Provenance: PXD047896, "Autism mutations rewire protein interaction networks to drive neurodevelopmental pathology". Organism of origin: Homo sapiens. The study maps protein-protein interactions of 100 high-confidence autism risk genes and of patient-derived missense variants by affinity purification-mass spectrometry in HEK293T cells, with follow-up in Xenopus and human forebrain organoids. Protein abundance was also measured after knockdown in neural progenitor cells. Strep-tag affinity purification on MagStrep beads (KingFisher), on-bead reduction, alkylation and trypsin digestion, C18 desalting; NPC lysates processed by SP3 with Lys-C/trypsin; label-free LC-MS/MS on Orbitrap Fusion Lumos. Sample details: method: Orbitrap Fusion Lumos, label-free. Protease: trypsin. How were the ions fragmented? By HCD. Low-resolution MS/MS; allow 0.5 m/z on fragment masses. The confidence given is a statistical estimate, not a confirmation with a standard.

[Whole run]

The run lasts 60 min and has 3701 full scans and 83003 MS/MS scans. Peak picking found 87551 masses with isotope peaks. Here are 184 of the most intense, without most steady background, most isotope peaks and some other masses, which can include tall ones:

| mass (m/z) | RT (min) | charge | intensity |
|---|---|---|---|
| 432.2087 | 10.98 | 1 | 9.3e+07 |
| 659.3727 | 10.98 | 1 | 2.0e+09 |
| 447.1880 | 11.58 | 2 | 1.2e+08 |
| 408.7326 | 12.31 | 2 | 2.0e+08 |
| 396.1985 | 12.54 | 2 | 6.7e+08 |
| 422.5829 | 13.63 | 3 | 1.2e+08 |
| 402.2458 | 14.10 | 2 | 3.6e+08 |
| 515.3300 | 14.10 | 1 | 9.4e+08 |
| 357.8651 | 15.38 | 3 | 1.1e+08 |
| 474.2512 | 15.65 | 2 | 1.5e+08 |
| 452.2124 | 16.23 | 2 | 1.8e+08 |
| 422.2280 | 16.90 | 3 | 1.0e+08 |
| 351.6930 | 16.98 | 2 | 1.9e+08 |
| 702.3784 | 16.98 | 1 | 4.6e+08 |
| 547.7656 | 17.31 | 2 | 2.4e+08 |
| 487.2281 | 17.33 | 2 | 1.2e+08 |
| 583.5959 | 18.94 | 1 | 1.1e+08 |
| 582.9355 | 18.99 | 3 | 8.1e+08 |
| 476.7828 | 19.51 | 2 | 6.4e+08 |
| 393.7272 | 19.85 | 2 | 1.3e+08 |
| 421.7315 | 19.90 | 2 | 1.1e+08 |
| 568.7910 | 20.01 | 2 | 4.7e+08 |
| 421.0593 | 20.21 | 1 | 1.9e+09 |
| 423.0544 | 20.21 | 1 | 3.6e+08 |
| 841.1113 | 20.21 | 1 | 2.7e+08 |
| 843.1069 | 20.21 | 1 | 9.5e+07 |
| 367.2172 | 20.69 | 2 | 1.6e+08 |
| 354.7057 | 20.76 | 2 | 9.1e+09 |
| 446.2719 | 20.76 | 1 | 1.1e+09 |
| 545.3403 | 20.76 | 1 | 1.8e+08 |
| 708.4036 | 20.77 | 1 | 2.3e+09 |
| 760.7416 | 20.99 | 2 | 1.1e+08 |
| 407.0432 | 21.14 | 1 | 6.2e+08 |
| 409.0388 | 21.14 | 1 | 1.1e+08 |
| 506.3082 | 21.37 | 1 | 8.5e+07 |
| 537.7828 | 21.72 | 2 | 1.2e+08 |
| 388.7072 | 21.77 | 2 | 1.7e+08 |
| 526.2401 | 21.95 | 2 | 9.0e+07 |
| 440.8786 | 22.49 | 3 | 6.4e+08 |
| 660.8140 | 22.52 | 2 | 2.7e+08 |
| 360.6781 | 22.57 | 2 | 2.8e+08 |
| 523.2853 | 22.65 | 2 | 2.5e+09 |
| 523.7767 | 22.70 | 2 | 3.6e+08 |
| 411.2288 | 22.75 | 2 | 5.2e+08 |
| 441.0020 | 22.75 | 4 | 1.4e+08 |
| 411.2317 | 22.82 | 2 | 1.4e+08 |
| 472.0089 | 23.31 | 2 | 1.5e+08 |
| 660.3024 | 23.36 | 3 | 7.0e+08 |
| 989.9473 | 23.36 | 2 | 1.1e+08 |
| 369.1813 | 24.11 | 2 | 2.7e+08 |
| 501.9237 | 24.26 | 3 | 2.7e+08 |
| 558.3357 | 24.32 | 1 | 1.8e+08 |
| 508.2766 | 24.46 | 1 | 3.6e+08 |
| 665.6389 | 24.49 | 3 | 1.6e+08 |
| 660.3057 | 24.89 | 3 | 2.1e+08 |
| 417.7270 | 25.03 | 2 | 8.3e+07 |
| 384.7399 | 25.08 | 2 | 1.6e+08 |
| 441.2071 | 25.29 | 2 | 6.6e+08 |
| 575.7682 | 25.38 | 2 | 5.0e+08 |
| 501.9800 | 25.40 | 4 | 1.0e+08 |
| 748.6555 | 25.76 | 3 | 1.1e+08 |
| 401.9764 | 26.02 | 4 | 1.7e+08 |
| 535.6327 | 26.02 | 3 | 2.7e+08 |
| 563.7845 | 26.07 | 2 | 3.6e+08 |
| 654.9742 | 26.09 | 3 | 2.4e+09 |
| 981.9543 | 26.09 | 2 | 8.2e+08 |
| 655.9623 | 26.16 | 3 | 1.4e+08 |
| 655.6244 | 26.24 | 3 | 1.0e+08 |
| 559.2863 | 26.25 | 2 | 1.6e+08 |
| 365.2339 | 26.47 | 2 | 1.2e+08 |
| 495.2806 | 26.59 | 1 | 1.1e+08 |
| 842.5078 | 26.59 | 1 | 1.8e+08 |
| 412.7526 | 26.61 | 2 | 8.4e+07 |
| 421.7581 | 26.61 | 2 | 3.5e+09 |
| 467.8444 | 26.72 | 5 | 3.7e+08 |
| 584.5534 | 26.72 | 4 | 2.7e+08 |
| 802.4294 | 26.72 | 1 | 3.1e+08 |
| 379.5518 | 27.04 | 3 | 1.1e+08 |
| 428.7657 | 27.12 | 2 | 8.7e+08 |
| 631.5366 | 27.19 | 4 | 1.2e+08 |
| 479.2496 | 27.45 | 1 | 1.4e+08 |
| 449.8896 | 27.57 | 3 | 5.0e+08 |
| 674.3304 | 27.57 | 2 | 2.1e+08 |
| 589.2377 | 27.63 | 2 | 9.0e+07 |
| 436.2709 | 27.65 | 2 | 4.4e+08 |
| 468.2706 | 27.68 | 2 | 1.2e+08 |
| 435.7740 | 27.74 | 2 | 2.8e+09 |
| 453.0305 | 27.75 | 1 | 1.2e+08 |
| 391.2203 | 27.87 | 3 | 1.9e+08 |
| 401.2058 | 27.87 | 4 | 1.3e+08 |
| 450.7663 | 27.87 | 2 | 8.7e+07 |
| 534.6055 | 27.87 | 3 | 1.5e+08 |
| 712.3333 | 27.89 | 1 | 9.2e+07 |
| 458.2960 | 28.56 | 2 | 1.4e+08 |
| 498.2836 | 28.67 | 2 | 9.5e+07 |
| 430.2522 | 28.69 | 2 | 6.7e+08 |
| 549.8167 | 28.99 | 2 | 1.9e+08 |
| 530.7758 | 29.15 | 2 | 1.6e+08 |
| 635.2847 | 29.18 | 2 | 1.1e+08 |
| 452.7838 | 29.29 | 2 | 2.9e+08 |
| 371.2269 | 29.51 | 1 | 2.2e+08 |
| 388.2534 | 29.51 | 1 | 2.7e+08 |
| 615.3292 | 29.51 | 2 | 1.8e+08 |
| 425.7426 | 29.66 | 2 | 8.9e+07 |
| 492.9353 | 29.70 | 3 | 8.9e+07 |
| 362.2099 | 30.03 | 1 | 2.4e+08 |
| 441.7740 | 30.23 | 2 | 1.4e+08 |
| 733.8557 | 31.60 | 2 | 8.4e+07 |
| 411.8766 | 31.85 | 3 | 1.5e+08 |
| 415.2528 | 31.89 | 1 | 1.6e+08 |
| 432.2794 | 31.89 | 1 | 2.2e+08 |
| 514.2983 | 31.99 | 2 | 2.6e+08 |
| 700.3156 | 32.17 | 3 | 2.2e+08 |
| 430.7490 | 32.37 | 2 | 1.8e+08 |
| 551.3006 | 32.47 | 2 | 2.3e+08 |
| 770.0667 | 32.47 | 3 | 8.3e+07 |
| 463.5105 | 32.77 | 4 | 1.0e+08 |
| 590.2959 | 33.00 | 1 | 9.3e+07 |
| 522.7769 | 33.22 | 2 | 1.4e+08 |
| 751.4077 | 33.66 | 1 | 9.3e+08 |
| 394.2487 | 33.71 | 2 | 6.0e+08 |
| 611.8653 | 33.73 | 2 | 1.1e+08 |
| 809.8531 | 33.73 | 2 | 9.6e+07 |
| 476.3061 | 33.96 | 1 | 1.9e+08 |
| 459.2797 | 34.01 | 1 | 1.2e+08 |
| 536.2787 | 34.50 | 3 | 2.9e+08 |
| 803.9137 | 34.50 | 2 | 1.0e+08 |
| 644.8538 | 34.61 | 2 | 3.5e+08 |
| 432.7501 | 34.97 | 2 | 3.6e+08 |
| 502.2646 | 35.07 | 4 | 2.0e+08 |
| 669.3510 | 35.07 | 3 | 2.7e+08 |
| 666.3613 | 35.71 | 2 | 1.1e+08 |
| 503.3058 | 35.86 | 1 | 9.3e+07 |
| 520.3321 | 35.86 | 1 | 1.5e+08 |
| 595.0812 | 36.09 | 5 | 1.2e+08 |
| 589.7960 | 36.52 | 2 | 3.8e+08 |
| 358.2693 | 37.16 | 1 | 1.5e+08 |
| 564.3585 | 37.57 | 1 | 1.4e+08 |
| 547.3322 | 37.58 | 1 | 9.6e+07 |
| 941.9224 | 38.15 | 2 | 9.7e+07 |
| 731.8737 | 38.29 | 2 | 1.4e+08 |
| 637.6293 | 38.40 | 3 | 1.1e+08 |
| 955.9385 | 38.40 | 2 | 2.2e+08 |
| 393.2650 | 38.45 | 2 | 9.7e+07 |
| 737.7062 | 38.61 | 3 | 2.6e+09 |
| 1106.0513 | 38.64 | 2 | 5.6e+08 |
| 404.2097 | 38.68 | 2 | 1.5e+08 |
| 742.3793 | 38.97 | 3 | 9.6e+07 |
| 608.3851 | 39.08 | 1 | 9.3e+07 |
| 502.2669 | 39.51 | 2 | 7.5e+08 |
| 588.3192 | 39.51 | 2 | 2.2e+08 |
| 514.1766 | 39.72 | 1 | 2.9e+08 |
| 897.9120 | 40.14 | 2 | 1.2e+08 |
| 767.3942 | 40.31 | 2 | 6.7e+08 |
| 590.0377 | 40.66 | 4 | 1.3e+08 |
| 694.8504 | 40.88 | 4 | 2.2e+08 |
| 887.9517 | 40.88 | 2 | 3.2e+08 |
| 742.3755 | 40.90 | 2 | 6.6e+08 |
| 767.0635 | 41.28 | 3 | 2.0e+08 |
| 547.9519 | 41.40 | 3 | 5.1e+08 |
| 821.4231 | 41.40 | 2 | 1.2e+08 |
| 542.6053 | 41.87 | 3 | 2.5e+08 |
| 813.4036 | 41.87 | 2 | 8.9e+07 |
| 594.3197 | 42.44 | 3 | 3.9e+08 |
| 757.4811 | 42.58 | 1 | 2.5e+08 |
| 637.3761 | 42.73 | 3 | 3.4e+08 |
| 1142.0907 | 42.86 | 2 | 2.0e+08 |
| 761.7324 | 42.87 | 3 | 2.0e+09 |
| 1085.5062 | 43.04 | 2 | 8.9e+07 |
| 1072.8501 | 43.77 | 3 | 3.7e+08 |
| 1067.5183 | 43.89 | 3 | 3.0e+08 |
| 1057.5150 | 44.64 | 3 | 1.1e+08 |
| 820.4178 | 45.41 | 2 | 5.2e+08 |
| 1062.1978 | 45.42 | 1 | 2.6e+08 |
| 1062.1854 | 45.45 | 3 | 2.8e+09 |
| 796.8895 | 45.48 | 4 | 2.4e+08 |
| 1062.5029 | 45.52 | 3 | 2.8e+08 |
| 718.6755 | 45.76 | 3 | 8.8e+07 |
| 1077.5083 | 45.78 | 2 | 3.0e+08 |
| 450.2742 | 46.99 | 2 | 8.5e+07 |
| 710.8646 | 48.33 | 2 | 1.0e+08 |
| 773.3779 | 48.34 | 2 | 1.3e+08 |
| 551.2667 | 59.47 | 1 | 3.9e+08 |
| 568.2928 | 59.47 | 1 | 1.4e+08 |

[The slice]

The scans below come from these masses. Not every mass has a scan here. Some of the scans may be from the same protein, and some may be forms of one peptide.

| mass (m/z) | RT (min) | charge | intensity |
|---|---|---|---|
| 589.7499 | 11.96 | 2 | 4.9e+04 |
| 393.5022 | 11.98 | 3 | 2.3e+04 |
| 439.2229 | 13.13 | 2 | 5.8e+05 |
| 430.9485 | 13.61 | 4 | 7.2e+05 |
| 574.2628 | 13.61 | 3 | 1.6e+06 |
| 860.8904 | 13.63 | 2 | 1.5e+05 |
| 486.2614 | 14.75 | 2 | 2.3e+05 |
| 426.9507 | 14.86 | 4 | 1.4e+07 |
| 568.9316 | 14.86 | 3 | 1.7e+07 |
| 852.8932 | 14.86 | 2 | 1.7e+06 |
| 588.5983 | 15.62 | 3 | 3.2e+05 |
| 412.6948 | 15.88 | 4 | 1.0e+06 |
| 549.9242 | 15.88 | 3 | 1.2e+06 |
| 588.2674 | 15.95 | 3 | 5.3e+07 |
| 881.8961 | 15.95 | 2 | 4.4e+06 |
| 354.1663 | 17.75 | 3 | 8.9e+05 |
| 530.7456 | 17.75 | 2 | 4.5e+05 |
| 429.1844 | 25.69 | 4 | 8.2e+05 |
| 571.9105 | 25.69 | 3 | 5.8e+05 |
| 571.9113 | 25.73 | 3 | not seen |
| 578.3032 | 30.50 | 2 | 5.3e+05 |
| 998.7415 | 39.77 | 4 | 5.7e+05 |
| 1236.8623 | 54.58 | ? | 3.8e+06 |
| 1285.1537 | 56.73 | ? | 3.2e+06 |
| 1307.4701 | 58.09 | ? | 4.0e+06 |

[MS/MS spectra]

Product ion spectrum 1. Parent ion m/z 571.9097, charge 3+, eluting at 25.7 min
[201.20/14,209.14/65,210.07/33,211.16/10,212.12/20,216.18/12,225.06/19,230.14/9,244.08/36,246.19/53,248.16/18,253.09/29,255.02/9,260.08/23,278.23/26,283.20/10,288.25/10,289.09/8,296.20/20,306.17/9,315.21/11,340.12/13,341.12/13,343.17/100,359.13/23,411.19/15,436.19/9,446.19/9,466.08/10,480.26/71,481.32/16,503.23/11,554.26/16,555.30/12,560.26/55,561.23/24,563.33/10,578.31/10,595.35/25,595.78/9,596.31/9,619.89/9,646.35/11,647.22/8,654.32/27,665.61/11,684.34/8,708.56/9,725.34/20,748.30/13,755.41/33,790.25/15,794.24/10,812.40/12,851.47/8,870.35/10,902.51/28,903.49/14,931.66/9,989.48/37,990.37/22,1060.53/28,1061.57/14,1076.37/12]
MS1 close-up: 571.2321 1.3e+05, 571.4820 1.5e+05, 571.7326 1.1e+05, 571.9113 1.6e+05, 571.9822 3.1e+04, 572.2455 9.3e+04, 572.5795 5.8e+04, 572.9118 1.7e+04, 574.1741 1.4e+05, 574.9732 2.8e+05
What each peak is:
y2 +AR	246.19
y3 +P	343.17
y5 +DH	595.35
y6 +C(+57.02)	755.41
y7 +F	902.51
y8 +S	989.48
y9 +A	1060.53
b3 +ASH	296.20
b4 +D	411.19
b6 +GW	654.32
b7 +A	725.34
b8 +S	812.40
b10++ +FC(+57.02)	560.26
y5-NH3	578.31
b3-H2O	278.23
y4 or b9++	480.26
y7 isotope	903.49
y8 isotope	990.37
y9 isotope	1061.57
Best match: ASHDGWASFC(+57.02)DHPAR (prob. 99%)
Source protein: Protein phosphatase 1 regulatory subunit 3F (PPP1R3F, Q6ZSY5)

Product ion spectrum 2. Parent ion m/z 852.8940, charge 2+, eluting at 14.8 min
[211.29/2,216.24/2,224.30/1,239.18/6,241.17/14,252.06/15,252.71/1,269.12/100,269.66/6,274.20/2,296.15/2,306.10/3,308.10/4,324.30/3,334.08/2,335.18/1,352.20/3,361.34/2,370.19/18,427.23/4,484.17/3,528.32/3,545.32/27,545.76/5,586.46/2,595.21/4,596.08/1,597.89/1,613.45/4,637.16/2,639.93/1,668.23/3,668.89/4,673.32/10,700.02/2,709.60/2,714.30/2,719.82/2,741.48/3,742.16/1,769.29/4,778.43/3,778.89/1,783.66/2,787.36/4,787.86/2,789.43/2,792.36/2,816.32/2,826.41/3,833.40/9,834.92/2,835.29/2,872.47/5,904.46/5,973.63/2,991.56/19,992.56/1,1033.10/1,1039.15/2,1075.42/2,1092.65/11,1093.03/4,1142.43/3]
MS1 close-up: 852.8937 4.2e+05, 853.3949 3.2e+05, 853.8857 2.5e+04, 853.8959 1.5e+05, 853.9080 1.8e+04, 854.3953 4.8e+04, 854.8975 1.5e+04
What each peak is:
y2 +VR	274.20
y5 +PSS	545.32
y6 +K	673.32
y7 +C(+57.02)	833.40
y8 +A	904.46
y9 +S	991.56
y10 +T	1092.65
b2 +MH	269.12
b3 +T	370.19
b4 +G	427.23
b5 +G	484.17
b6 +E	613.45
b9 +TSA	872.47
y5-NH3	528.32
y9-H2O	973.63
b2-NH3	252.06
b3-H2O	352.20
b6-H2O	595.21
b11-H2O	1142.43
a2	241.17
b6-H2O isotope	596.08
y9 isotope	992.56
Best match: MHTGGETSAC(+57.02)KPSSVR (prob. 99%)
Source protein: Dual specificity tyrosine-phosphorylation-regulated kinase 1A (DYRK1A, Q13627)

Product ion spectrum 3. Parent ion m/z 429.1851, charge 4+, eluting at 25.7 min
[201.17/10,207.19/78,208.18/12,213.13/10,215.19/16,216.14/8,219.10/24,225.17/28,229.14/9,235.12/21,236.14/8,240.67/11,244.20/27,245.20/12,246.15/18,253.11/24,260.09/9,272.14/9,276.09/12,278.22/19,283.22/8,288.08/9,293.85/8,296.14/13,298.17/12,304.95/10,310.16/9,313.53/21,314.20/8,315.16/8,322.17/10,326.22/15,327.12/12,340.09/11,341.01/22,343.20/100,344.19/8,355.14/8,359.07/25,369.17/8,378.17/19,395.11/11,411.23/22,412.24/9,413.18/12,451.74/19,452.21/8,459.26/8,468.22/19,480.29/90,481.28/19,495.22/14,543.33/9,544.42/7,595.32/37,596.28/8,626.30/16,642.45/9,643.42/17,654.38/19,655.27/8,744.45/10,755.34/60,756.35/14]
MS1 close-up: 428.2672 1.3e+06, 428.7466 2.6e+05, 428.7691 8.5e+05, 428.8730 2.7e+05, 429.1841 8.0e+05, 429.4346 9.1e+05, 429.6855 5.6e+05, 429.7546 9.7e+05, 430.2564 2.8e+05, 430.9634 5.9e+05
Same neutral mass as scan 1, in a different charge state and at about the same time. The peaks in common include scan 1's b3, b4, b6, y2, y3, y5 and y6.
What each peak is:
y2 +AR	246.15
y3 +P	343.20
y4 +H	480.29
y5 +D	595.32
y6 +C(+57.02)	755.34
y7++ +F	451.74
y8++ +S	495.22
b3 +ASH	296.14
b4 +D	411.23
b5 +G	468.22
b6 +W	654.38
y2-NH3	229.14
y3-NH3	326.22
y4 isotope	481.28
y5 isotope	596.28
b6 isotope	655.27
y6 isotope	756.35
Best match: ASHDGWASFC(+57.02)DHPAR (prob. 99%)
Source protein: Protein phosphatase 1 regulatory subunit 3F (PPP1R3F, Q6ZSY5)

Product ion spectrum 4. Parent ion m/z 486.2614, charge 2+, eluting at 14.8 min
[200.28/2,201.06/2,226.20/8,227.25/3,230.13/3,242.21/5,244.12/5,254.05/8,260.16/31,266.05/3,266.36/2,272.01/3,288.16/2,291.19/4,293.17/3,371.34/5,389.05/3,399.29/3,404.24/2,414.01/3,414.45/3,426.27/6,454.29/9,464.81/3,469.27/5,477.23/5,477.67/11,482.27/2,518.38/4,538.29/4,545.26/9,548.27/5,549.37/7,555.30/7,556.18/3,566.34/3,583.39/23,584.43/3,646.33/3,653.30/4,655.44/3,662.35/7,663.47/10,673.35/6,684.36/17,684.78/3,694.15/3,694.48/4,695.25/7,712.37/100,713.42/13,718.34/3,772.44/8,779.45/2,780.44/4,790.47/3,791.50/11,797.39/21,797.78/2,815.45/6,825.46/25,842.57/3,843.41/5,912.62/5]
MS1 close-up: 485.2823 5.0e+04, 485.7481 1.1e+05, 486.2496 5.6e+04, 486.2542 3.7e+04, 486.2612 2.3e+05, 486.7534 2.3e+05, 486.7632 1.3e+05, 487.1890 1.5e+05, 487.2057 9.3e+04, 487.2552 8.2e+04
What each peak is:
y2 +LK	260.16
y4 +EE	518.38
y6 +AE	718.34
y7 +P	815.45
b2 +RP	254.05
b4 +AE	454.29
b5 +E	583.39
b6 +E	712.37
b7 +L	825.46
y2-H2O	242.21
y3-H2O	371.34
y7-H2O	797.39
b5-NH3	566.34
b6-NH3	695.25
a2	226.20
a4	426.27
a5	555.30
a6	684.36
b5 isotope	584.43
b6 isotope	713.42
Best match: RPAEEELK (prob. 99%)
Source protein: Protein phosphatase 1 regulatory subunit 3F (PPP1R3F, Q6ZSY5)

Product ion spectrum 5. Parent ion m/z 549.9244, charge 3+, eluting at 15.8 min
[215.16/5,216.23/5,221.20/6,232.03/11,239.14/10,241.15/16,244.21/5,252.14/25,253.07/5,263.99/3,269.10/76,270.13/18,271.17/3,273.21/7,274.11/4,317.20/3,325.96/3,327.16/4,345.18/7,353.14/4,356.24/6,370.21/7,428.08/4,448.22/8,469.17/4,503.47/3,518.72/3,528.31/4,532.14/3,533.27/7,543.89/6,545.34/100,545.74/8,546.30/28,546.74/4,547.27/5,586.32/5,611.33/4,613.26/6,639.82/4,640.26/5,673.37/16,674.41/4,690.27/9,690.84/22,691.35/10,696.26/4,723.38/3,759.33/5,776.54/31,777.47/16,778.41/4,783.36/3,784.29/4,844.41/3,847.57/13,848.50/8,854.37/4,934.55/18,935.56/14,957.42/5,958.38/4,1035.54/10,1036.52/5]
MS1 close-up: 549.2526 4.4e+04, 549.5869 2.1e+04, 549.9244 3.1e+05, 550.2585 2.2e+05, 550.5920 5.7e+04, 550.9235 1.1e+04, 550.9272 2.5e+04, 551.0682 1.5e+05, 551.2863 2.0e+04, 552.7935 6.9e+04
Relative to scan 2, this peptide measures about 57.02 Da lighter. Shared peaks include scan 2's b2, b3, b6, y5 and y6. Shifted by that mass: that scan's y7 to 776.54, y8 to 847.57, y9 to 934.55, y10 to 1035.54.
What each peak is:
y4	448.22
y5 +P	545.34
y6 +K	673.37
y7 +C	776.54
y8 +A	847.57
y9 +S	934.55
y10 +T	1035.54
y12++ +GE	611.33
y13++ +G	639.82
y14++ +T	690.27
b2 +MH	269.10
b3 +T	370.21
b6 +GGE	613.26
a2	241.15
y6 isotope	674.41
y7 isotope	777.47
y8 isotope	848.50
y10 isotope	1036.52
Best match: MHTGGETSACKPSSVR (prob. 99%)
Source protein: Dual specificity tyrosine-phosphorylation-regulated kinase 1A (DYRK1A, Q13627)

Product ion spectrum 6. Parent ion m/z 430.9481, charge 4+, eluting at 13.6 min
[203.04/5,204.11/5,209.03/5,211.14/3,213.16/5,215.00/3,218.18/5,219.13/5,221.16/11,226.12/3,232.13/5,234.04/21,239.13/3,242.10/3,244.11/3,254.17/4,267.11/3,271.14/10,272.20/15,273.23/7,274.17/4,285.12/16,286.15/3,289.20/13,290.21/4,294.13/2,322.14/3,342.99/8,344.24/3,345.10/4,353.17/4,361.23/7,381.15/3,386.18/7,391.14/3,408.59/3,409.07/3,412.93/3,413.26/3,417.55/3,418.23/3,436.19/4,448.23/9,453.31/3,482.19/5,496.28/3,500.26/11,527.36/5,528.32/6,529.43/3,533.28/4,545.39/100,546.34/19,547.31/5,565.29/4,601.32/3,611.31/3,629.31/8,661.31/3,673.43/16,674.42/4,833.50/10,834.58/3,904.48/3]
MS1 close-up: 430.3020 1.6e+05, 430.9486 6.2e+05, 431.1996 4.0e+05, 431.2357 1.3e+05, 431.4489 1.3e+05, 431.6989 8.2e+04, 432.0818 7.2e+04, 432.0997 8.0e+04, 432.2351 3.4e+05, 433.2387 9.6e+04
Relative to scan 2, the neutral mass is about 15.99 Da heavier. Shared peaks include that scan's y5, y6, y7 and y8. Shifted by that mass: that scan's b2 to 285.12, b3 to 386.18, b5 to 500.26, b6 to 629.31.
What each peak is:
y3 +SVR	361.23
y4 +S	448.23
y5 +P	545.39
y6 +K	673.43
y7 +C(+57.02)	833.50
y8 +A	904.48
y9++ +S	496.28
b2 +M(+15.99)H	285.12
b3 +T	386.18
b5 +GG	500.26
b6 +E	629.31
y3-NH3	344.24
y5-H2O	527.36
y5-NH3	528.32
b2-H2O	267.11
b5-H2O	482.19
y5 isotope	546.34
y6 isotope	674.42
y7 isotope	834.58
Best match: M(+15.99)HTGGETSAC(+57.02)KPSSVR (prob. 98%)
Source protein: Dual specificity tyrosine-phosphorylation-regulated kinase 1A (DYRK1A, Q13627)

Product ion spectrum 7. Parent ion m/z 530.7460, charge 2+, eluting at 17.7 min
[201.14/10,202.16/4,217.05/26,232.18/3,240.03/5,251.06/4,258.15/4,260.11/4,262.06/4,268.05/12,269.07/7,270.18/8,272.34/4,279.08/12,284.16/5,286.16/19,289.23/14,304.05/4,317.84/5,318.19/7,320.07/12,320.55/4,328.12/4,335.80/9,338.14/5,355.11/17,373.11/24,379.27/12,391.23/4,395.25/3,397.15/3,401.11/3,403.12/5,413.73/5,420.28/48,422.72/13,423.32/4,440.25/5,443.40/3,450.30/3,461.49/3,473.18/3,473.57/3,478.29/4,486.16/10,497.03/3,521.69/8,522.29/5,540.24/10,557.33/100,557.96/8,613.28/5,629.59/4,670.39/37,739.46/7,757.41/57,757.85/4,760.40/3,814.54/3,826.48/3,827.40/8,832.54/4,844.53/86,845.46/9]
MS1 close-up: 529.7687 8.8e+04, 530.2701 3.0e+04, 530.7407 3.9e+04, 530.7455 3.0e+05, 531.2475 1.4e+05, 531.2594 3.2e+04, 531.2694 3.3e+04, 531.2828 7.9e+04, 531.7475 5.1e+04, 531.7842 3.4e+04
What each peak is:
y2 +NR	289.23
y3 +M	420.28
y4 +H	557.33
y4++	279.08
y5 +L	670.39
y5++	335.80
y6 +S	757.41
y6++	379.27
y7 +S	844.53
y7++	422.72
b2 +DT	217.05
b4 +SS	391.23
y4-NH3	540.24
y6-H2O	739.46
y7-H2O	826.48
y7-NH3	827.40
b3-H2O	286.16
b4-H2O	373.11
y7 isotope	845.46
Best match: DTSSLHMNR (prob. 99%)
Source protein: Protein phosphatase 1 regulatory subunit 3F (PPP1R3F, Q6ZSY5)

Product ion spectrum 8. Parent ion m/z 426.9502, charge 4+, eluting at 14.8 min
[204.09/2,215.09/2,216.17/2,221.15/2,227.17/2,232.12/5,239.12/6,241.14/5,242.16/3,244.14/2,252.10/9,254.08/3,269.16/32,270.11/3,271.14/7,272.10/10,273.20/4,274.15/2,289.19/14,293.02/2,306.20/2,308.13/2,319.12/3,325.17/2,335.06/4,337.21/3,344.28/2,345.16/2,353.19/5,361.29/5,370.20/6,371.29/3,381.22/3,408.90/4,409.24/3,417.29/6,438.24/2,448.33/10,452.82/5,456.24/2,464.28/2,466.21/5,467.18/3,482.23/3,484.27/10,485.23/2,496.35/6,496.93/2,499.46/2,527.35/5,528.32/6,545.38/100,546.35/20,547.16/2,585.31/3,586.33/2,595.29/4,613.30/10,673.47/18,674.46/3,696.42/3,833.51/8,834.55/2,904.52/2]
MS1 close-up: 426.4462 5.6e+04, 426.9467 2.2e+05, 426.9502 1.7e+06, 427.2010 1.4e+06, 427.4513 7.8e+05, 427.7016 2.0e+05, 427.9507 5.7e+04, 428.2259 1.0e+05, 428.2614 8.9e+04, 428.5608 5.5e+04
The same neutral mass as scan 2, in a different charge state and at about the same time. Shared peaks include scan 2's b2, b3, b5, b6, y5, y6, y7 and y8.
What each peak is:
y3 +SVR	361.29
y4 +S	448.33
y5 +P	545.38
y6 +K	673.47
y7 +C(+57.02)	833.51
y8 +A	904.52
y8++	452.82
y9++ +S	496.35
b2 +MH	269.16
b3 +T	370.20
b5 +GG	484.27
b6 +E	613.30
y5-H2O	527.35
y5-NH3	528.32
b2-NH3	252.10
b4-H2O	409.24
b5-H2O	466.21
b6-H2O	595.29
a2	241.14
b5 isotope	485.23
y5 isotope	546.35
y6 isotope	674.46
y7 isotope	834.55
Best match: MHTGGETSAC(+57.02)KPSSVR (prob. 99%)
Source protein: Dual specificity tyrosine-phosphorylation-regulated kinase 1A (DYRK1A, Q13627)

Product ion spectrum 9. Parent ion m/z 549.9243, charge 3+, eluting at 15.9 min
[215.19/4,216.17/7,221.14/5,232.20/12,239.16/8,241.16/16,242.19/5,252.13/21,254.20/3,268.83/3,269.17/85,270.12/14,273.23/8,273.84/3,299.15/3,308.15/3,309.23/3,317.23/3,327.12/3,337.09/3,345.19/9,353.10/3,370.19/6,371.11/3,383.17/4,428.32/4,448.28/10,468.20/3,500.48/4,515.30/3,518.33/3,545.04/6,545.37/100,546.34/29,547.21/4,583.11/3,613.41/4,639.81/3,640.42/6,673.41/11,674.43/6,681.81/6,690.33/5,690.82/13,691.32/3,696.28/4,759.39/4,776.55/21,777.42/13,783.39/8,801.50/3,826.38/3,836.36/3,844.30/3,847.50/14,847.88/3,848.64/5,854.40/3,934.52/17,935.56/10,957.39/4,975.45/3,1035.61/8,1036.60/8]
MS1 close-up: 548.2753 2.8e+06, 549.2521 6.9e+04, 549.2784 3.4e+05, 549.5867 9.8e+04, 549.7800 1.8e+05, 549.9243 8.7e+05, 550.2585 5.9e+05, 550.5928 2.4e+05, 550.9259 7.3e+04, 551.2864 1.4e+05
The same precursor as scan 5 and at about the same time. Shared peaks include scan 5's y4, y5, y6, y7, y8, y9, y10 and y13++.
What each peak is:
y4	448.28
y5 +P	545.37
y5++	273.23
y6 +K	673.41
y7 +C	776.55
y8 +A	847.50
y9 +S	934.52
y10 +T	1035.61
y10++	518.33
y13++ +GGE	639.81
y14++ +T	690.82
b2 +MH	269.17
b3 +T	370.19
b6 +GGE	613.41
b8 +TS	801.50
b10 +AC	975.45
b2-NH3	252.13
b7-H2O	696.28
b8-H2O	783.39
b9-H2O	854.40
b10-H2O	957.39
a2	241.16
y5 isotope	546.34
y6 isotope	674.43
y7 isotope	777.42
y9 isotope	935.56
Best match: MHTGGETSACKPSSVR (prob. 99%)
Source protein: Dual specificity tyrosine-phosphorylation-regulated kinase 1A (DYRK1A, Q13627)

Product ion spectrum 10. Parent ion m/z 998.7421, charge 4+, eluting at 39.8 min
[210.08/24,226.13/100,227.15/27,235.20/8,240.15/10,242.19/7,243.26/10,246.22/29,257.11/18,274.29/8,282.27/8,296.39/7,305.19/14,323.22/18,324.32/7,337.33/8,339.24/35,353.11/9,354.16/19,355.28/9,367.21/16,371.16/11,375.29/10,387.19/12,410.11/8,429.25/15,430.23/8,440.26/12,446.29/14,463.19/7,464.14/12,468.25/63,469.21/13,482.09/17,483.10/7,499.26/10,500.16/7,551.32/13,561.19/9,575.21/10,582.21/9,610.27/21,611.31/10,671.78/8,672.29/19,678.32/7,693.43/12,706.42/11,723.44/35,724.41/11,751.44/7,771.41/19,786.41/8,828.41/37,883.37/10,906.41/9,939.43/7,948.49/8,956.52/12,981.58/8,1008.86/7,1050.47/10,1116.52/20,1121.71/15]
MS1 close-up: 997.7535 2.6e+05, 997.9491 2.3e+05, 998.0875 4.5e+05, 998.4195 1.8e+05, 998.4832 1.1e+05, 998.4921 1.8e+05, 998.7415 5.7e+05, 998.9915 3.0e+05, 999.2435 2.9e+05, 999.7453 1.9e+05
What each peak is:
y2 +AR	246.22
y3 +E	375.29
y4 +A	446.29
y5 +E	575.21
y7 +PV	771.41
y8 +G	828.41
y9 +Q	956.52
y10 +C(+57.02)	1116.52
y12++ +PE	671.78
b3 +IAP	282.27
b4 +A	353.11
b5++ +P	226.13
b6 +T	551.32
b10++	468.25
y4-NH3	429.25
y9-NH3	939.43
Best match: IAPAPTPTDAEGLPQQQQLPQLEPQPEC(+57.02)QGPVEAEAR selected as M+1 (prob. 70%)
Source protein: Protein phosphatase 1 regulatory subunit 3F (PPP1R3F, Q6ZSY5), if the peptide is right

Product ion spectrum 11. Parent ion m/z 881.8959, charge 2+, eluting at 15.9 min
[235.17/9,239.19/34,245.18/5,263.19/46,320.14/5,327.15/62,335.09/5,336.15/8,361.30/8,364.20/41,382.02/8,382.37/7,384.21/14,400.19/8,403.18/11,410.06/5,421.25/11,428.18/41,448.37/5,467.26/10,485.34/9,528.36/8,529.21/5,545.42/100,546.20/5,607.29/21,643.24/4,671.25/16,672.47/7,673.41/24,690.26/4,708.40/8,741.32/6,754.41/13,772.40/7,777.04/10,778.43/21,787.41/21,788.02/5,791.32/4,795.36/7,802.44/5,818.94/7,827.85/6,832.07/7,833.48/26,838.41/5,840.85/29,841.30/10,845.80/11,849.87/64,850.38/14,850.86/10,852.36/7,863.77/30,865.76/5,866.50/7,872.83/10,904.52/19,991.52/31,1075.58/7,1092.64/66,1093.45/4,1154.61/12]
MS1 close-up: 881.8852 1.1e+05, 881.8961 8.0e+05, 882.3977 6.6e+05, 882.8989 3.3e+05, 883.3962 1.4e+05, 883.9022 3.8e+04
Against scan 6, this peptide measures about 42.01 Da heavier. The peaks in common include that scan's y3, y4, y5, y6, y7 and y8. Moved by the same mass: that scan's b2 to 327.15, b3 to 428.18, b6 to 671.25.
What each peak is:
y3 +SVR	361.30
y4 +S	448.37
y5 +P	545.42
y6 +K	673.41
y7 +C(+57.02)	833.48
y8 +A	904.52
y9 +S	991.52
y10 +T	1092.64
y15++	787.41
b2 +(+42.01)-M(+15.99)H	327.15
b3 +T	428.18
b4 +G	485.34
b6 +GE	671.25
b7 +T	772.40
y5-NH3	528.36
y10-NH3	1075.58
y15-H2O++	778.43
b3-H2O	410.06
b4-H2O	467.26
b7-H2O	754.41
b8-H2O	841.30
a3	400.19
a6	643.24
p-H2O++	872.83
y10 isotope	1093.45
Best match: (+42.01)-M(+15.99)HTGGETSAC(+57.02)KPSSVR (prob. 98%)
Source protein: Dual specificity tyrosine-phosphorylation-regulated kinase 1A (DYRK1A, Q13627)

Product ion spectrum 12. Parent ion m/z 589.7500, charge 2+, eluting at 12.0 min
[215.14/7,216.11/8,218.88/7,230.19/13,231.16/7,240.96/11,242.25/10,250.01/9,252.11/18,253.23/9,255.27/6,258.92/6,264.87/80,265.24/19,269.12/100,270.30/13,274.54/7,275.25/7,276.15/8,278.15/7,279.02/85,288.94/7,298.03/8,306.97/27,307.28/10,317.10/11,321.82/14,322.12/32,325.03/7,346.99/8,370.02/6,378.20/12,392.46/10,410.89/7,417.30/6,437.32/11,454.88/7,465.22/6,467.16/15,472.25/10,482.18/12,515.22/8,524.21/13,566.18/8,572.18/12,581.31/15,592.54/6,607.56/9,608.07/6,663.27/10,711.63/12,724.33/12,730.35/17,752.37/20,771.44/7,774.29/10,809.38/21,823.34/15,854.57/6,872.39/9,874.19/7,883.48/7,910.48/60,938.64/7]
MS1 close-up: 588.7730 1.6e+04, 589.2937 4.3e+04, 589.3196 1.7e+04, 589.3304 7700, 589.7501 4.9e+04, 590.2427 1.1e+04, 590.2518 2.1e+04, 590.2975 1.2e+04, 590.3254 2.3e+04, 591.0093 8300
Relative to scan 9, this peptide measures about 469.27 Da lighter. Shared peaks include that scan's b2. Shifted by that mass: scan 9's y8 to 378.20 (y3 here), y9 to 465.22 (y4 here).
What each peak is:
y3 +AC(+57.02)K	378.20
y4 +S	465.22
y7 +GET	752.37
y8 +G	809.38
y9 +T	910.48
y10++ +H	524.21
b2 +MH	269.12
b9	872.39
y2 or b6++	307.28
Best match: MHTGGETSAC(+57.02)K (prob. 99%)
Source protein: Dual specificity tyrosine-phosphorylation-regulated kinase 1A (DYRK1A, Q13627)

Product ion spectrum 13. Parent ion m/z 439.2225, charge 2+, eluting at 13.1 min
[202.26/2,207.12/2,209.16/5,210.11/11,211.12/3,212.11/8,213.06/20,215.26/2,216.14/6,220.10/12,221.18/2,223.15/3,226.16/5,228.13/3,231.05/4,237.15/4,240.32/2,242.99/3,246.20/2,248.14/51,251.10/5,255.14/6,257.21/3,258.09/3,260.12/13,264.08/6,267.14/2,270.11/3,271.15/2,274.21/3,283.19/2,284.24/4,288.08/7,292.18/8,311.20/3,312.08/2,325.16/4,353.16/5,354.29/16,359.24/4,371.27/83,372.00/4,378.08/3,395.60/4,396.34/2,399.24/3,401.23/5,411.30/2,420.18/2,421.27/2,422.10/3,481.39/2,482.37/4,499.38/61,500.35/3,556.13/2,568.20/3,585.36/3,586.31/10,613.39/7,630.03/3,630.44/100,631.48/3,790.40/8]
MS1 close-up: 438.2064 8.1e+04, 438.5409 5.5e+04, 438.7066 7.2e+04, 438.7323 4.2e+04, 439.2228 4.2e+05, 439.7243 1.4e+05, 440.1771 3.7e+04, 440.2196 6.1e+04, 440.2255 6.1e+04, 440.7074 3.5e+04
What each peak is:
y2 +VR	274.21
y3 +P	371.27
y4 +K	499.38
y5 +M	630.44
y6 +C(+57.02)	790.40
b2 +SC(+57.02)	248.14
y2-NH3	257.21
y3-NH3	354.29
y4-H2O	481.39
y4-NH3	482.37
y5-NH3	613.39
b5-H2O	586.31
a2	220.10
y4 isotope	500.35
y5 isotope	631.48
Best match: SC(+57.02)MKPVR (prob. 95%)
Source protein: Protein phosphatase 1 regulatory subunit 3F (PPP1R3F, Q6ZSY5)

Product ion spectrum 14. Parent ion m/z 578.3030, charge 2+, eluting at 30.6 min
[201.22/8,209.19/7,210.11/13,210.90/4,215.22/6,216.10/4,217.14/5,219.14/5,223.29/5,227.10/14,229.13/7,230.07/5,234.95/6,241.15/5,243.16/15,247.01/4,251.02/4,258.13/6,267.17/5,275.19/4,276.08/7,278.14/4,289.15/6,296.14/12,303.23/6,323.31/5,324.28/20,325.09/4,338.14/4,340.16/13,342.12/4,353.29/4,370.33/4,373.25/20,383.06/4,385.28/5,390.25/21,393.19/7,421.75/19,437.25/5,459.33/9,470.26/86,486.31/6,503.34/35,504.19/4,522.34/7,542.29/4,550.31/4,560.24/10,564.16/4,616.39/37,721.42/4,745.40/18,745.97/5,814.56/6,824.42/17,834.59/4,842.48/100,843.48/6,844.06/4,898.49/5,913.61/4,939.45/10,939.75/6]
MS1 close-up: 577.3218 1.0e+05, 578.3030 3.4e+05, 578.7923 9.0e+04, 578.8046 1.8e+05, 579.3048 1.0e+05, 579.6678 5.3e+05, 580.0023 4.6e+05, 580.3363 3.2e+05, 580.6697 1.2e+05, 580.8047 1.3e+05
What each peak is:
y3 +GAR	303.23
y4 +S	390.25
y5 +L	503.34
y6 +I	616.39
y7 +E	745.40
y8 +P	842.48
y8++	421.75
y9 +P	939.45
y9++	470.26
b2 +ES	217.14
y2-NH3	229.13
y5-NH3	486.31
y5-H2O++	243.16
y8-H2O	824.42
b3-H2O	296.14
b4-H2O	393.19
y7++ or y4-NH3	373.25
y5 isotope	504.19
y8 isotope	843.48
Best match: ESPPEILSGAR (prob. 99%)
Source protein: Protein phosphatase 1 regulatory subunit 3F (PPP1R3F, Q6ZSY5)

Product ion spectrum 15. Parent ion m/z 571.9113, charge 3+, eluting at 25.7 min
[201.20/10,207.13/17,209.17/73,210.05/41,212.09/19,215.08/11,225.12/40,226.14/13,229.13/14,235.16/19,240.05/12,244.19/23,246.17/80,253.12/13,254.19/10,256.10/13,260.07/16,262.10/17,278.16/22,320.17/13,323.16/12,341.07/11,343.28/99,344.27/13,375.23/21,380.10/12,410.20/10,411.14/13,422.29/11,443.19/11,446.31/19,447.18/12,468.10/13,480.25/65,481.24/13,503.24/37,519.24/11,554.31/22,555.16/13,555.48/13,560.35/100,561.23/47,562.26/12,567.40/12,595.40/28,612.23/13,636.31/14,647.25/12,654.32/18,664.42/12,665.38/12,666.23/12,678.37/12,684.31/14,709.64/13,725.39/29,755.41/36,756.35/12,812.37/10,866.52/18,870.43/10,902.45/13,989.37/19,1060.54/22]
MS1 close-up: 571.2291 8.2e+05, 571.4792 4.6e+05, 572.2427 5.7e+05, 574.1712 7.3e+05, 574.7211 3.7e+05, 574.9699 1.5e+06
Same neutral mass as scan 3, at another charge and at about the same time. The peaks in common include that scan's b4, b6, y2, y3, y5 and y6.
What each peak is:
y2 +AR	246.17
y3 +P	343.28
y5 +DH	595.40
y6 +C(+57.02)	755.41
y7 +F	902.45
y9 +AS	1060.54
b4	411.14
b6 +GW	654.32
b7 +A	725.39
b8 +S	812.37
b10++ +FC(+57.02)	560.35
b3-H2O	278.16
b6-H2O	636.31
y4 or b9++	480.25
y6 isotope	756.35
Best match: ASHDGWASFC(+57.02)DHPAR (prob. 99%)
Source protein: Protein phosphatase 1 regulatory subunit 3F (PPP1R3F, Q6ZSY5)

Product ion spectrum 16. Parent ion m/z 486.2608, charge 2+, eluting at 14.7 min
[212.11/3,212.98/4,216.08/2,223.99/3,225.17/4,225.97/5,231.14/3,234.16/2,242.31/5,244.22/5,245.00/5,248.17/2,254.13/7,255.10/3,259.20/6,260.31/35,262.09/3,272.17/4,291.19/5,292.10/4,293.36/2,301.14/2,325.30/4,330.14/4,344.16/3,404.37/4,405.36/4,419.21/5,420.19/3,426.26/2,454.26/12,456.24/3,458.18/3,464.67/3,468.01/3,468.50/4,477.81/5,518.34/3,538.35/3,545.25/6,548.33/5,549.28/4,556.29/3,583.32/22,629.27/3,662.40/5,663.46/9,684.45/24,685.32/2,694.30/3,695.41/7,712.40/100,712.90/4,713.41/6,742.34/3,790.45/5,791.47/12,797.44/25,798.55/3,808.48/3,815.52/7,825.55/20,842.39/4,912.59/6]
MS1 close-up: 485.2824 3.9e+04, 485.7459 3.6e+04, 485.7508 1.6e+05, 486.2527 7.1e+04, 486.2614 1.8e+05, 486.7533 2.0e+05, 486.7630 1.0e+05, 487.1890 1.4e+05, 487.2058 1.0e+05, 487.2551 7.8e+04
The same precursor as scan 4 and at about the same time. Recurring here: scan 4's b2, b4, b5, b6, b7, y2, y4 and y7.
What each peak is:
y2 +LK	260.31
y4 +EE	518.34
y7 +PAE	815.52
b2 +RP	254.13
b3 +A	325.30
b4 +E	454.26
b5 +E	583.32
b6 +E	712.40
b7 +L	825.55
b6-H2O	694.30
b6-NH3	695.41
b7-NH3	808.48
a6	684.45
y7-H2O or a7	797.44
Best match: RPAEEELK (prob. 99%)
Source protein: Protein phosphatase 1 regulatory subunit 3F (PPP1R3F, Q6ZSY5)

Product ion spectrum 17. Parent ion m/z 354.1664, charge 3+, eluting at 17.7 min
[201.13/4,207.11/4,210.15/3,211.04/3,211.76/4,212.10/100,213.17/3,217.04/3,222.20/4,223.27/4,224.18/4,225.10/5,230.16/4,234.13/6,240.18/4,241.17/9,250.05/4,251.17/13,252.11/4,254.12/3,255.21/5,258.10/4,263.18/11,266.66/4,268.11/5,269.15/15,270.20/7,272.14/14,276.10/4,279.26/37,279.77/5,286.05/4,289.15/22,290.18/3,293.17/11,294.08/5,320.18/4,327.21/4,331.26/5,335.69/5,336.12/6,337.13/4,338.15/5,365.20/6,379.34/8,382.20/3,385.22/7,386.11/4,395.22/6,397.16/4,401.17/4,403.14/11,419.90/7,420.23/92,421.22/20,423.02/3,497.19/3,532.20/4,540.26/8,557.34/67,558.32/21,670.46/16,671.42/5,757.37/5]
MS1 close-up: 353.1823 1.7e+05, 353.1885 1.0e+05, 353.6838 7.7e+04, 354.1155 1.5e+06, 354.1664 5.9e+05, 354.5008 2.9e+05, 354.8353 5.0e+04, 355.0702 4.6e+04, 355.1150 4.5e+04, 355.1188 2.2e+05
The same neutral mass as scan 7, at another charge and at about the same time. Shared peaks include that scan's b2, y2, y3, y4, y4++, y5 and y6.
What each peak is:
y2 +NR	289.15
y3 +M	420.23
y4 +H	557.34
y4++	279.26
y5 +L	670.46
y6 +S	757.37
b2 +DT	217.04
y2-NH3	272.14
y3-NH3	403.14
y3 isotope	421.22
y4 isotope	558.32
y5 isotope	671.42
Best match: DTSSLHMNR (prob. 99%)
Source protein: Protein phosphatase 1 regulatory subunit 3F (PPP1R3F, Q6ZSY5)

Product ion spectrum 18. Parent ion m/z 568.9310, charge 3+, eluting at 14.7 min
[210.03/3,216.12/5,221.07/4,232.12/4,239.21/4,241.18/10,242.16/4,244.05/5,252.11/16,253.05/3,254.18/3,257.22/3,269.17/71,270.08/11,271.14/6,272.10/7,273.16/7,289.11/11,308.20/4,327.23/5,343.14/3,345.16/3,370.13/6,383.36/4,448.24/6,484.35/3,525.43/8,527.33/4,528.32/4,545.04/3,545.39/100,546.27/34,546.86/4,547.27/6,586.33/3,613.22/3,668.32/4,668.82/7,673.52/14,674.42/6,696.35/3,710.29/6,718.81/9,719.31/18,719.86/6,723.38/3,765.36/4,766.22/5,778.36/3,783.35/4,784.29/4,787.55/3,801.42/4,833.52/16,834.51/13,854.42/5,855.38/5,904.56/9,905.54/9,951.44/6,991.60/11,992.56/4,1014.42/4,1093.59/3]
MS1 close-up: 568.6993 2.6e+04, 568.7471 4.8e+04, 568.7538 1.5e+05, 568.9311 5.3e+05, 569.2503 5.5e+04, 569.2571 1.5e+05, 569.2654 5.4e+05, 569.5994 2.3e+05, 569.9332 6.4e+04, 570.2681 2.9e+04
The same neutral mass as scan 8, at another charge and at about the same time. The peaks in common include that scan's b2, b5, y4, y5, y6, y7 and y8.
What each peak is:
y4	448.24
y5 +P	545.39
y6 +K	673.52
y7 +C(+57.02)	833.52
y8 +A	904.56
y9 +S	991.60
y10++ +T	546.86
y14++	719.31
y15++ +H	787.55
y15+++	525.43
b2 +MH	269.17
b5 +TGG	484.35
b8 +ETS	801.42
y2-NH3	257.22
y5-H2O	527.33
b2-NH3	252.11
b7-H2O	696.35
b8-H2O	783.35
b9-H2O	854.42
b10-H2O	1014.42
a2	241.18
y5 isotope	546.27
y6 isotope	674.42
y9 isotope	992.56
Best match: MHTGGETSAC(+57.02)KPSSVR (prob. 99%)
Source protein: Dual specificity tyrosine-phosphorylation-regulated kinase 1A (DYRK1A, Q13627)

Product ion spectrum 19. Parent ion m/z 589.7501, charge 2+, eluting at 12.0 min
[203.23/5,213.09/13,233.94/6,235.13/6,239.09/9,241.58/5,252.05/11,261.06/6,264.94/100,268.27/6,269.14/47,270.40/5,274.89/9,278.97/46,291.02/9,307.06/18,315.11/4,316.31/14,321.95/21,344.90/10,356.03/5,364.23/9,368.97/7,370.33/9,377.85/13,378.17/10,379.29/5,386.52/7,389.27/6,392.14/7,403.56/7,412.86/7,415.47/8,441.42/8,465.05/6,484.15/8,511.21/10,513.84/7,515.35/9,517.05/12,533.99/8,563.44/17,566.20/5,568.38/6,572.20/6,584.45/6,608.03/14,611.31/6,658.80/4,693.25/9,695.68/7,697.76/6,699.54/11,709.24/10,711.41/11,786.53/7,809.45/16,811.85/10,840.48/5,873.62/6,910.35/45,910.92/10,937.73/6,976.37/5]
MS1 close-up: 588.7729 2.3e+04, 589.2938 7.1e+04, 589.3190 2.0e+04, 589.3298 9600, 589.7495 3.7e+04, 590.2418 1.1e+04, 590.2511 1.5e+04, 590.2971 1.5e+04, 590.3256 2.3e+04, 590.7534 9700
Same precursor as scan 12 and at about the same time. Shared peaks include that scan's b2, y3, y4, y8 and y9.
What each peak is:
y2 +C(+57.02)K	307.06
y3 +A	378.17
y4 +S	465.05
y5 +T	566.20
y8 +GGE	809.45
y9 +T	910.35
b2 +MH	269.14
b3 +T	370.33
b5 +GG	484.15
Best match: MHTGGETSAC(+57.02)K (prob. 99%)
Source protein: Dual specificity tyrosine-phosphorylation-regulated kinase 1A (DYRK1A, Q13627)

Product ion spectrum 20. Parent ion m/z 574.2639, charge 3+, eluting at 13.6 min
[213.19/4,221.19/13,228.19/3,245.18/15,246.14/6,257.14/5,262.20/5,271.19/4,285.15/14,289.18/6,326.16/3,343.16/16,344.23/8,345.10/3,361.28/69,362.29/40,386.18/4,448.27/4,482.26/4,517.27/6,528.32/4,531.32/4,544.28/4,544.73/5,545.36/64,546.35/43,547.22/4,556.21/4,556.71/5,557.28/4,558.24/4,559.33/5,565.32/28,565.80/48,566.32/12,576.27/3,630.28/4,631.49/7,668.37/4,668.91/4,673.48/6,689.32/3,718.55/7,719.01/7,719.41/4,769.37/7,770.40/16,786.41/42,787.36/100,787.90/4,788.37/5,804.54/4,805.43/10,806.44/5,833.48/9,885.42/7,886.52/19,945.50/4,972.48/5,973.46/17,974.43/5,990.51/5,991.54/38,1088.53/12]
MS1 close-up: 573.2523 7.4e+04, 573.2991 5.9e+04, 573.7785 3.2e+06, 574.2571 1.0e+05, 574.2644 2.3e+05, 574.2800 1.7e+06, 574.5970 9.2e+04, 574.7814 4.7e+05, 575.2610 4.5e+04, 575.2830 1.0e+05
The same neutral mass as scan 6, in a different charge state and at about the same time. The peaks in common include scan 6's b2, b3, y3, y4, y5, y6 and y7.
What each peak is:
y3 +SVR	361.28
y4 +S	448.27
y5 +P	545.36
y6 +K	673.48
y7 +C(+57.02)	833.48
y9 +SA	991.54
y13++	668.37
y14++ +T	719.01
y15++ +H	787.36
b2 +M(+15.99)H	285.15
b3 +T	386.18
y3-H2O	343.16
y5-NH3	528.32
y8-H2O	886.52
y9-H2O	973.46
b5-H2O	482.26
y9-H2O isotope	974.43
Best match: M(+15.99)HTGGETSAC(+57.02)KPSSVR (prob. 99%)
Source protein: Dual specificity tyrosine-phosphorylation-regulated kinase 1A (DYRK1A, Q13627)

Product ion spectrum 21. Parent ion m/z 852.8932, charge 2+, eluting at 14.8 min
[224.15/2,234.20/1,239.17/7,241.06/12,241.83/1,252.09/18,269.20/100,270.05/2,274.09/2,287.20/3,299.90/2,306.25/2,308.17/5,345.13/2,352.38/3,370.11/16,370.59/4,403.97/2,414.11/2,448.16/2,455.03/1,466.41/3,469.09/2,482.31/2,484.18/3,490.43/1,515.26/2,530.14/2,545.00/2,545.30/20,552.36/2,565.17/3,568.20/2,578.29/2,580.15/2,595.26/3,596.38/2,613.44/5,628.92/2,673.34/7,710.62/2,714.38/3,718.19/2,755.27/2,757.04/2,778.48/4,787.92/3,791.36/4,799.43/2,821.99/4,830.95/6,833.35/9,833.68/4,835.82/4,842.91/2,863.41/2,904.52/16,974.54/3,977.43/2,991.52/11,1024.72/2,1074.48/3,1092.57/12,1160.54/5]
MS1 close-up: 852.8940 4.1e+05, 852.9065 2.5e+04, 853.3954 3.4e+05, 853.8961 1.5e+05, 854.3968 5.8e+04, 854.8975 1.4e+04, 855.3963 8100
Same neutral mass as scan 8, at another charge and at about the same time. The peaks in common include that scan's b2, b3, b5, b6, y5, y6, y7 and y8.
What each peak is:
y2 +VR	274.09
y5 +PSS	545.30
y6 +K	673.34
y7 +C(+57.02)	833.35
y8 +A	904.52
y9 +S	991.52
y10 +T	1092.57
b2 +MH	269.20
b3 +T	370.11
b5 +GG	484.18
b6 +E	613.44
b7 +T	714.38
b11	1160.54
y9-NH3	974.54
y10-H2O	1074.48
b2-NH3	252.09
b3-H2O	352.38
b5-H2O	466.41
b6-H2O	595.26
a2	241.06
Best match: MHTGGETSAC(+57.02)KPSSVR (prob. 99%)
Source protein: Dual specificity tyrosine-phosphorylation-regulated kinase 1A (DYRK1A, Q13627)

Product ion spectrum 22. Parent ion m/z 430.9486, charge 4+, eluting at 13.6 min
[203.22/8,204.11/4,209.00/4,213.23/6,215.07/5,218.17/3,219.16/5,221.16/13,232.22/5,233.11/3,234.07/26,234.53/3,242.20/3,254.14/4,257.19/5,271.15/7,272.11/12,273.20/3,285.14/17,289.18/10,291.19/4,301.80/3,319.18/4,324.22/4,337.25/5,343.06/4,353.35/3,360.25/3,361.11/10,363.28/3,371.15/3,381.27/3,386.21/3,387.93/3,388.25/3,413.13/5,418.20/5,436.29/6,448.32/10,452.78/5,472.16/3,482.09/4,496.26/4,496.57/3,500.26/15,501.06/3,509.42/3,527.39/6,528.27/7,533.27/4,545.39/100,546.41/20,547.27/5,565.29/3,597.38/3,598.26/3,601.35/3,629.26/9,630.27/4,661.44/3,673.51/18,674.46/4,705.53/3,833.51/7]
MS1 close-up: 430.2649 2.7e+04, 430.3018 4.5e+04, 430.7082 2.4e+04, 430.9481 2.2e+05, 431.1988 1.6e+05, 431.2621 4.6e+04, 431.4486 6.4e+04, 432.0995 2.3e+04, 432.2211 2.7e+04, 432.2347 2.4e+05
Same precursor as scan 6 and at about the same time. The peaks in common include scan 6's b2, b3, b5, b6, y4, y5, y6 and y7.
What each peak is:
y4	448.32
y5 +P	545.39
y6 +K	673.51
y7 +C(+57.02)	833.51
y8++ +A	452.78
b2 +M(+15.99)H	285.14
b3 +T	386.21
b5 +GG	500.26
b6 +E	629.26
y5-H2O	527.39
y5 isotope	546.41
b6 isotope	630.27
y6 isotope	674.46
Best match: M(+15.99)HTGGETSAC(+57.02)KPSSVR (prob. 98%)
Source protein: Dual specificity tyrosine-phosphorylation-regulated kinase 1A (DYRK1A, Q13627)

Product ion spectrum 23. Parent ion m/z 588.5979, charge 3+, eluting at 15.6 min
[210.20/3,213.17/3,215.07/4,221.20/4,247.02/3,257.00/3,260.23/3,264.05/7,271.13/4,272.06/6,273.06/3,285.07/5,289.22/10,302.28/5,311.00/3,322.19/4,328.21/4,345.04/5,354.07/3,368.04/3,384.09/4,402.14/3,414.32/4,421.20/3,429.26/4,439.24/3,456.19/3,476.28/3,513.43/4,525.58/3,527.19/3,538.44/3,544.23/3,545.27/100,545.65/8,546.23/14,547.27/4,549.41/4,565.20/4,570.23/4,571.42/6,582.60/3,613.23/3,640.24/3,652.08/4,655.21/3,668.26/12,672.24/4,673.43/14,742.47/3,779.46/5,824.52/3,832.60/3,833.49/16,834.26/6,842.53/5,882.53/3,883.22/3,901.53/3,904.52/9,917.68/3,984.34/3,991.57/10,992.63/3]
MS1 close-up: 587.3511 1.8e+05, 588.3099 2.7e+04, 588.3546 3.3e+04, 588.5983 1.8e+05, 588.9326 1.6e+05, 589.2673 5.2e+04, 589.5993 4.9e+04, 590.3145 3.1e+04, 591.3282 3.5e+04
Compared with scan 20, the neutral mass is about 43.00 Da heavier. The peaks in common include that scan's y5, y6, y7, y9 and y13++. Moved by the same mass: that scan's b2 to 328.21, b3 to 429.26.
What each peak is:
y5	545.27
y6 +K	673.43
y7 +C(+57.02)	833.49
y8 +A	904.52
y9 +S	991.57
y13++	668.26
b2 +(+43.01)-M(+15.99)H	328.21
b3 +T	429.26
b6 +GGE	672.24
y9 isotope	992.63
Best match: (+43.01)-M(+15.99)HTGGETSAC(+57.02)KPSSVR (prob. 70%); (+43.01)-MH(+15.99)TGGETSAC(+57.02)KPSSVR (prob. 15%)
Source protein: Dual specificity tyrosine-phosphorylation-regulated kinase 1A (DYRK1A, Q13627)

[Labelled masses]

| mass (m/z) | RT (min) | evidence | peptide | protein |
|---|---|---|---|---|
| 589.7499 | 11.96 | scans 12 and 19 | MHTGGETSAC(+57.02)K | DYRK1A |
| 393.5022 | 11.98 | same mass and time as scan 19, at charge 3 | MHTGGETSAC(+57.02)K | DYRK1A |
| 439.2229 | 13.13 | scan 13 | SC(+57.02)MKPVR | PPP1R3F |
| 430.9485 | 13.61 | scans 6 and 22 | M(+15.99)HTGGETSAC(+57.02)KPSSVR | DYRK1A |
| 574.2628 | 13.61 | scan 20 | M(+15.99)HTGGETSAC(+57.02)KPSSVR | DYRK1A |
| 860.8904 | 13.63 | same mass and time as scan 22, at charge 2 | M(+15.99)HTGGETSAC(+57.02)KPSSVR | DYRK1A |
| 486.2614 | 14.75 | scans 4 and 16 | RPAEEELK | PPP1R3F |
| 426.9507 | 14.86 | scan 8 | MHTGGETSAC(+57.02)KPSSVR | DYRK1A |
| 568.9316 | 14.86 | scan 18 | MHTGGETSAC(+57.02)KPSSVR | DYRK1A |
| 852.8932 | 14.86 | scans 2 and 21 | MHTGGETSAC(+57.02)KPSSVR | DYRK1A |
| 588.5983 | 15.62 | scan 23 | (+43.01)-M(+15.99)HTGGETSAC(+57.02)KPSSVR (site uncertain) | DYRK1A |
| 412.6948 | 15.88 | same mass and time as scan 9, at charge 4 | MHTGGETSACKPSSVR | DYRK1A |
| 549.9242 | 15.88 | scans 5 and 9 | MHTGGETSACKPSSVR | DYRK1A |
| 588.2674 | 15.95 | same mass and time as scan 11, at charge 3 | (+42.01)-M(+15.99)HTGGETSAC(+57.02)KPSSVR | DYRK1A |
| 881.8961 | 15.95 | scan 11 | (+42.01)-M(+15.99)HTGGETSAC(+57.02)KPSSVR | DYRK1A |
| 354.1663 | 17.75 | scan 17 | DTSSLHMNR | PPP1R3F |
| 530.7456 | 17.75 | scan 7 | DTSSLHMNR | PPP1R3F |
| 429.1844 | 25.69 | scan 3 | ASHDGWASFC(+57.02)DHPAR | PPP1R3F |
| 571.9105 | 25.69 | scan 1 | ASHDGWASFC(+57.02)DHPAR | PPP1R3F |
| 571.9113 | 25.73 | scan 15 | ASHDGWASFC(+57.02)DHPAR | PPP1R3F |
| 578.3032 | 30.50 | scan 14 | ESPPEILSGAR | PPP1R3F |
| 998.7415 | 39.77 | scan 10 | IAPAPTPTDAEGLPQQQQLPQLEPQPEC(+57.02)QGPVEAEAR selected as M+1 (uncertain) | PPP1R3F, if the peptide is right |
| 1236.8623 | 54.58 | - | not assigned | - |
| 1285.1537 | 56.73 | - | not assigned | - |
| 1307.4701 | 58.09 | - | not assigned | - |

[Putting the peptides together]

- Scans 1, 3, 4, 7, 13, 14, 15, 16 and 17: 5 peptides of Protein phosphatase 1 regulatory subunit 3F (PPP1R3F, Q6ZSY5). These scans cover residues 183-197, 327-333, 335-342, 597-607 and 649-657 of its 799 residues. Scan 10 may belong here too.
- Scans 2, 5, 6, 8, 9, 11, 12, 18, 19, 20, 21, 22 and 23: 2 peptides of Dual specificity tyrosine-phosphorylation-regulated kinase 1A (DYRK1A, Q13627). These scans cover residues 1-16 of its 763 residues.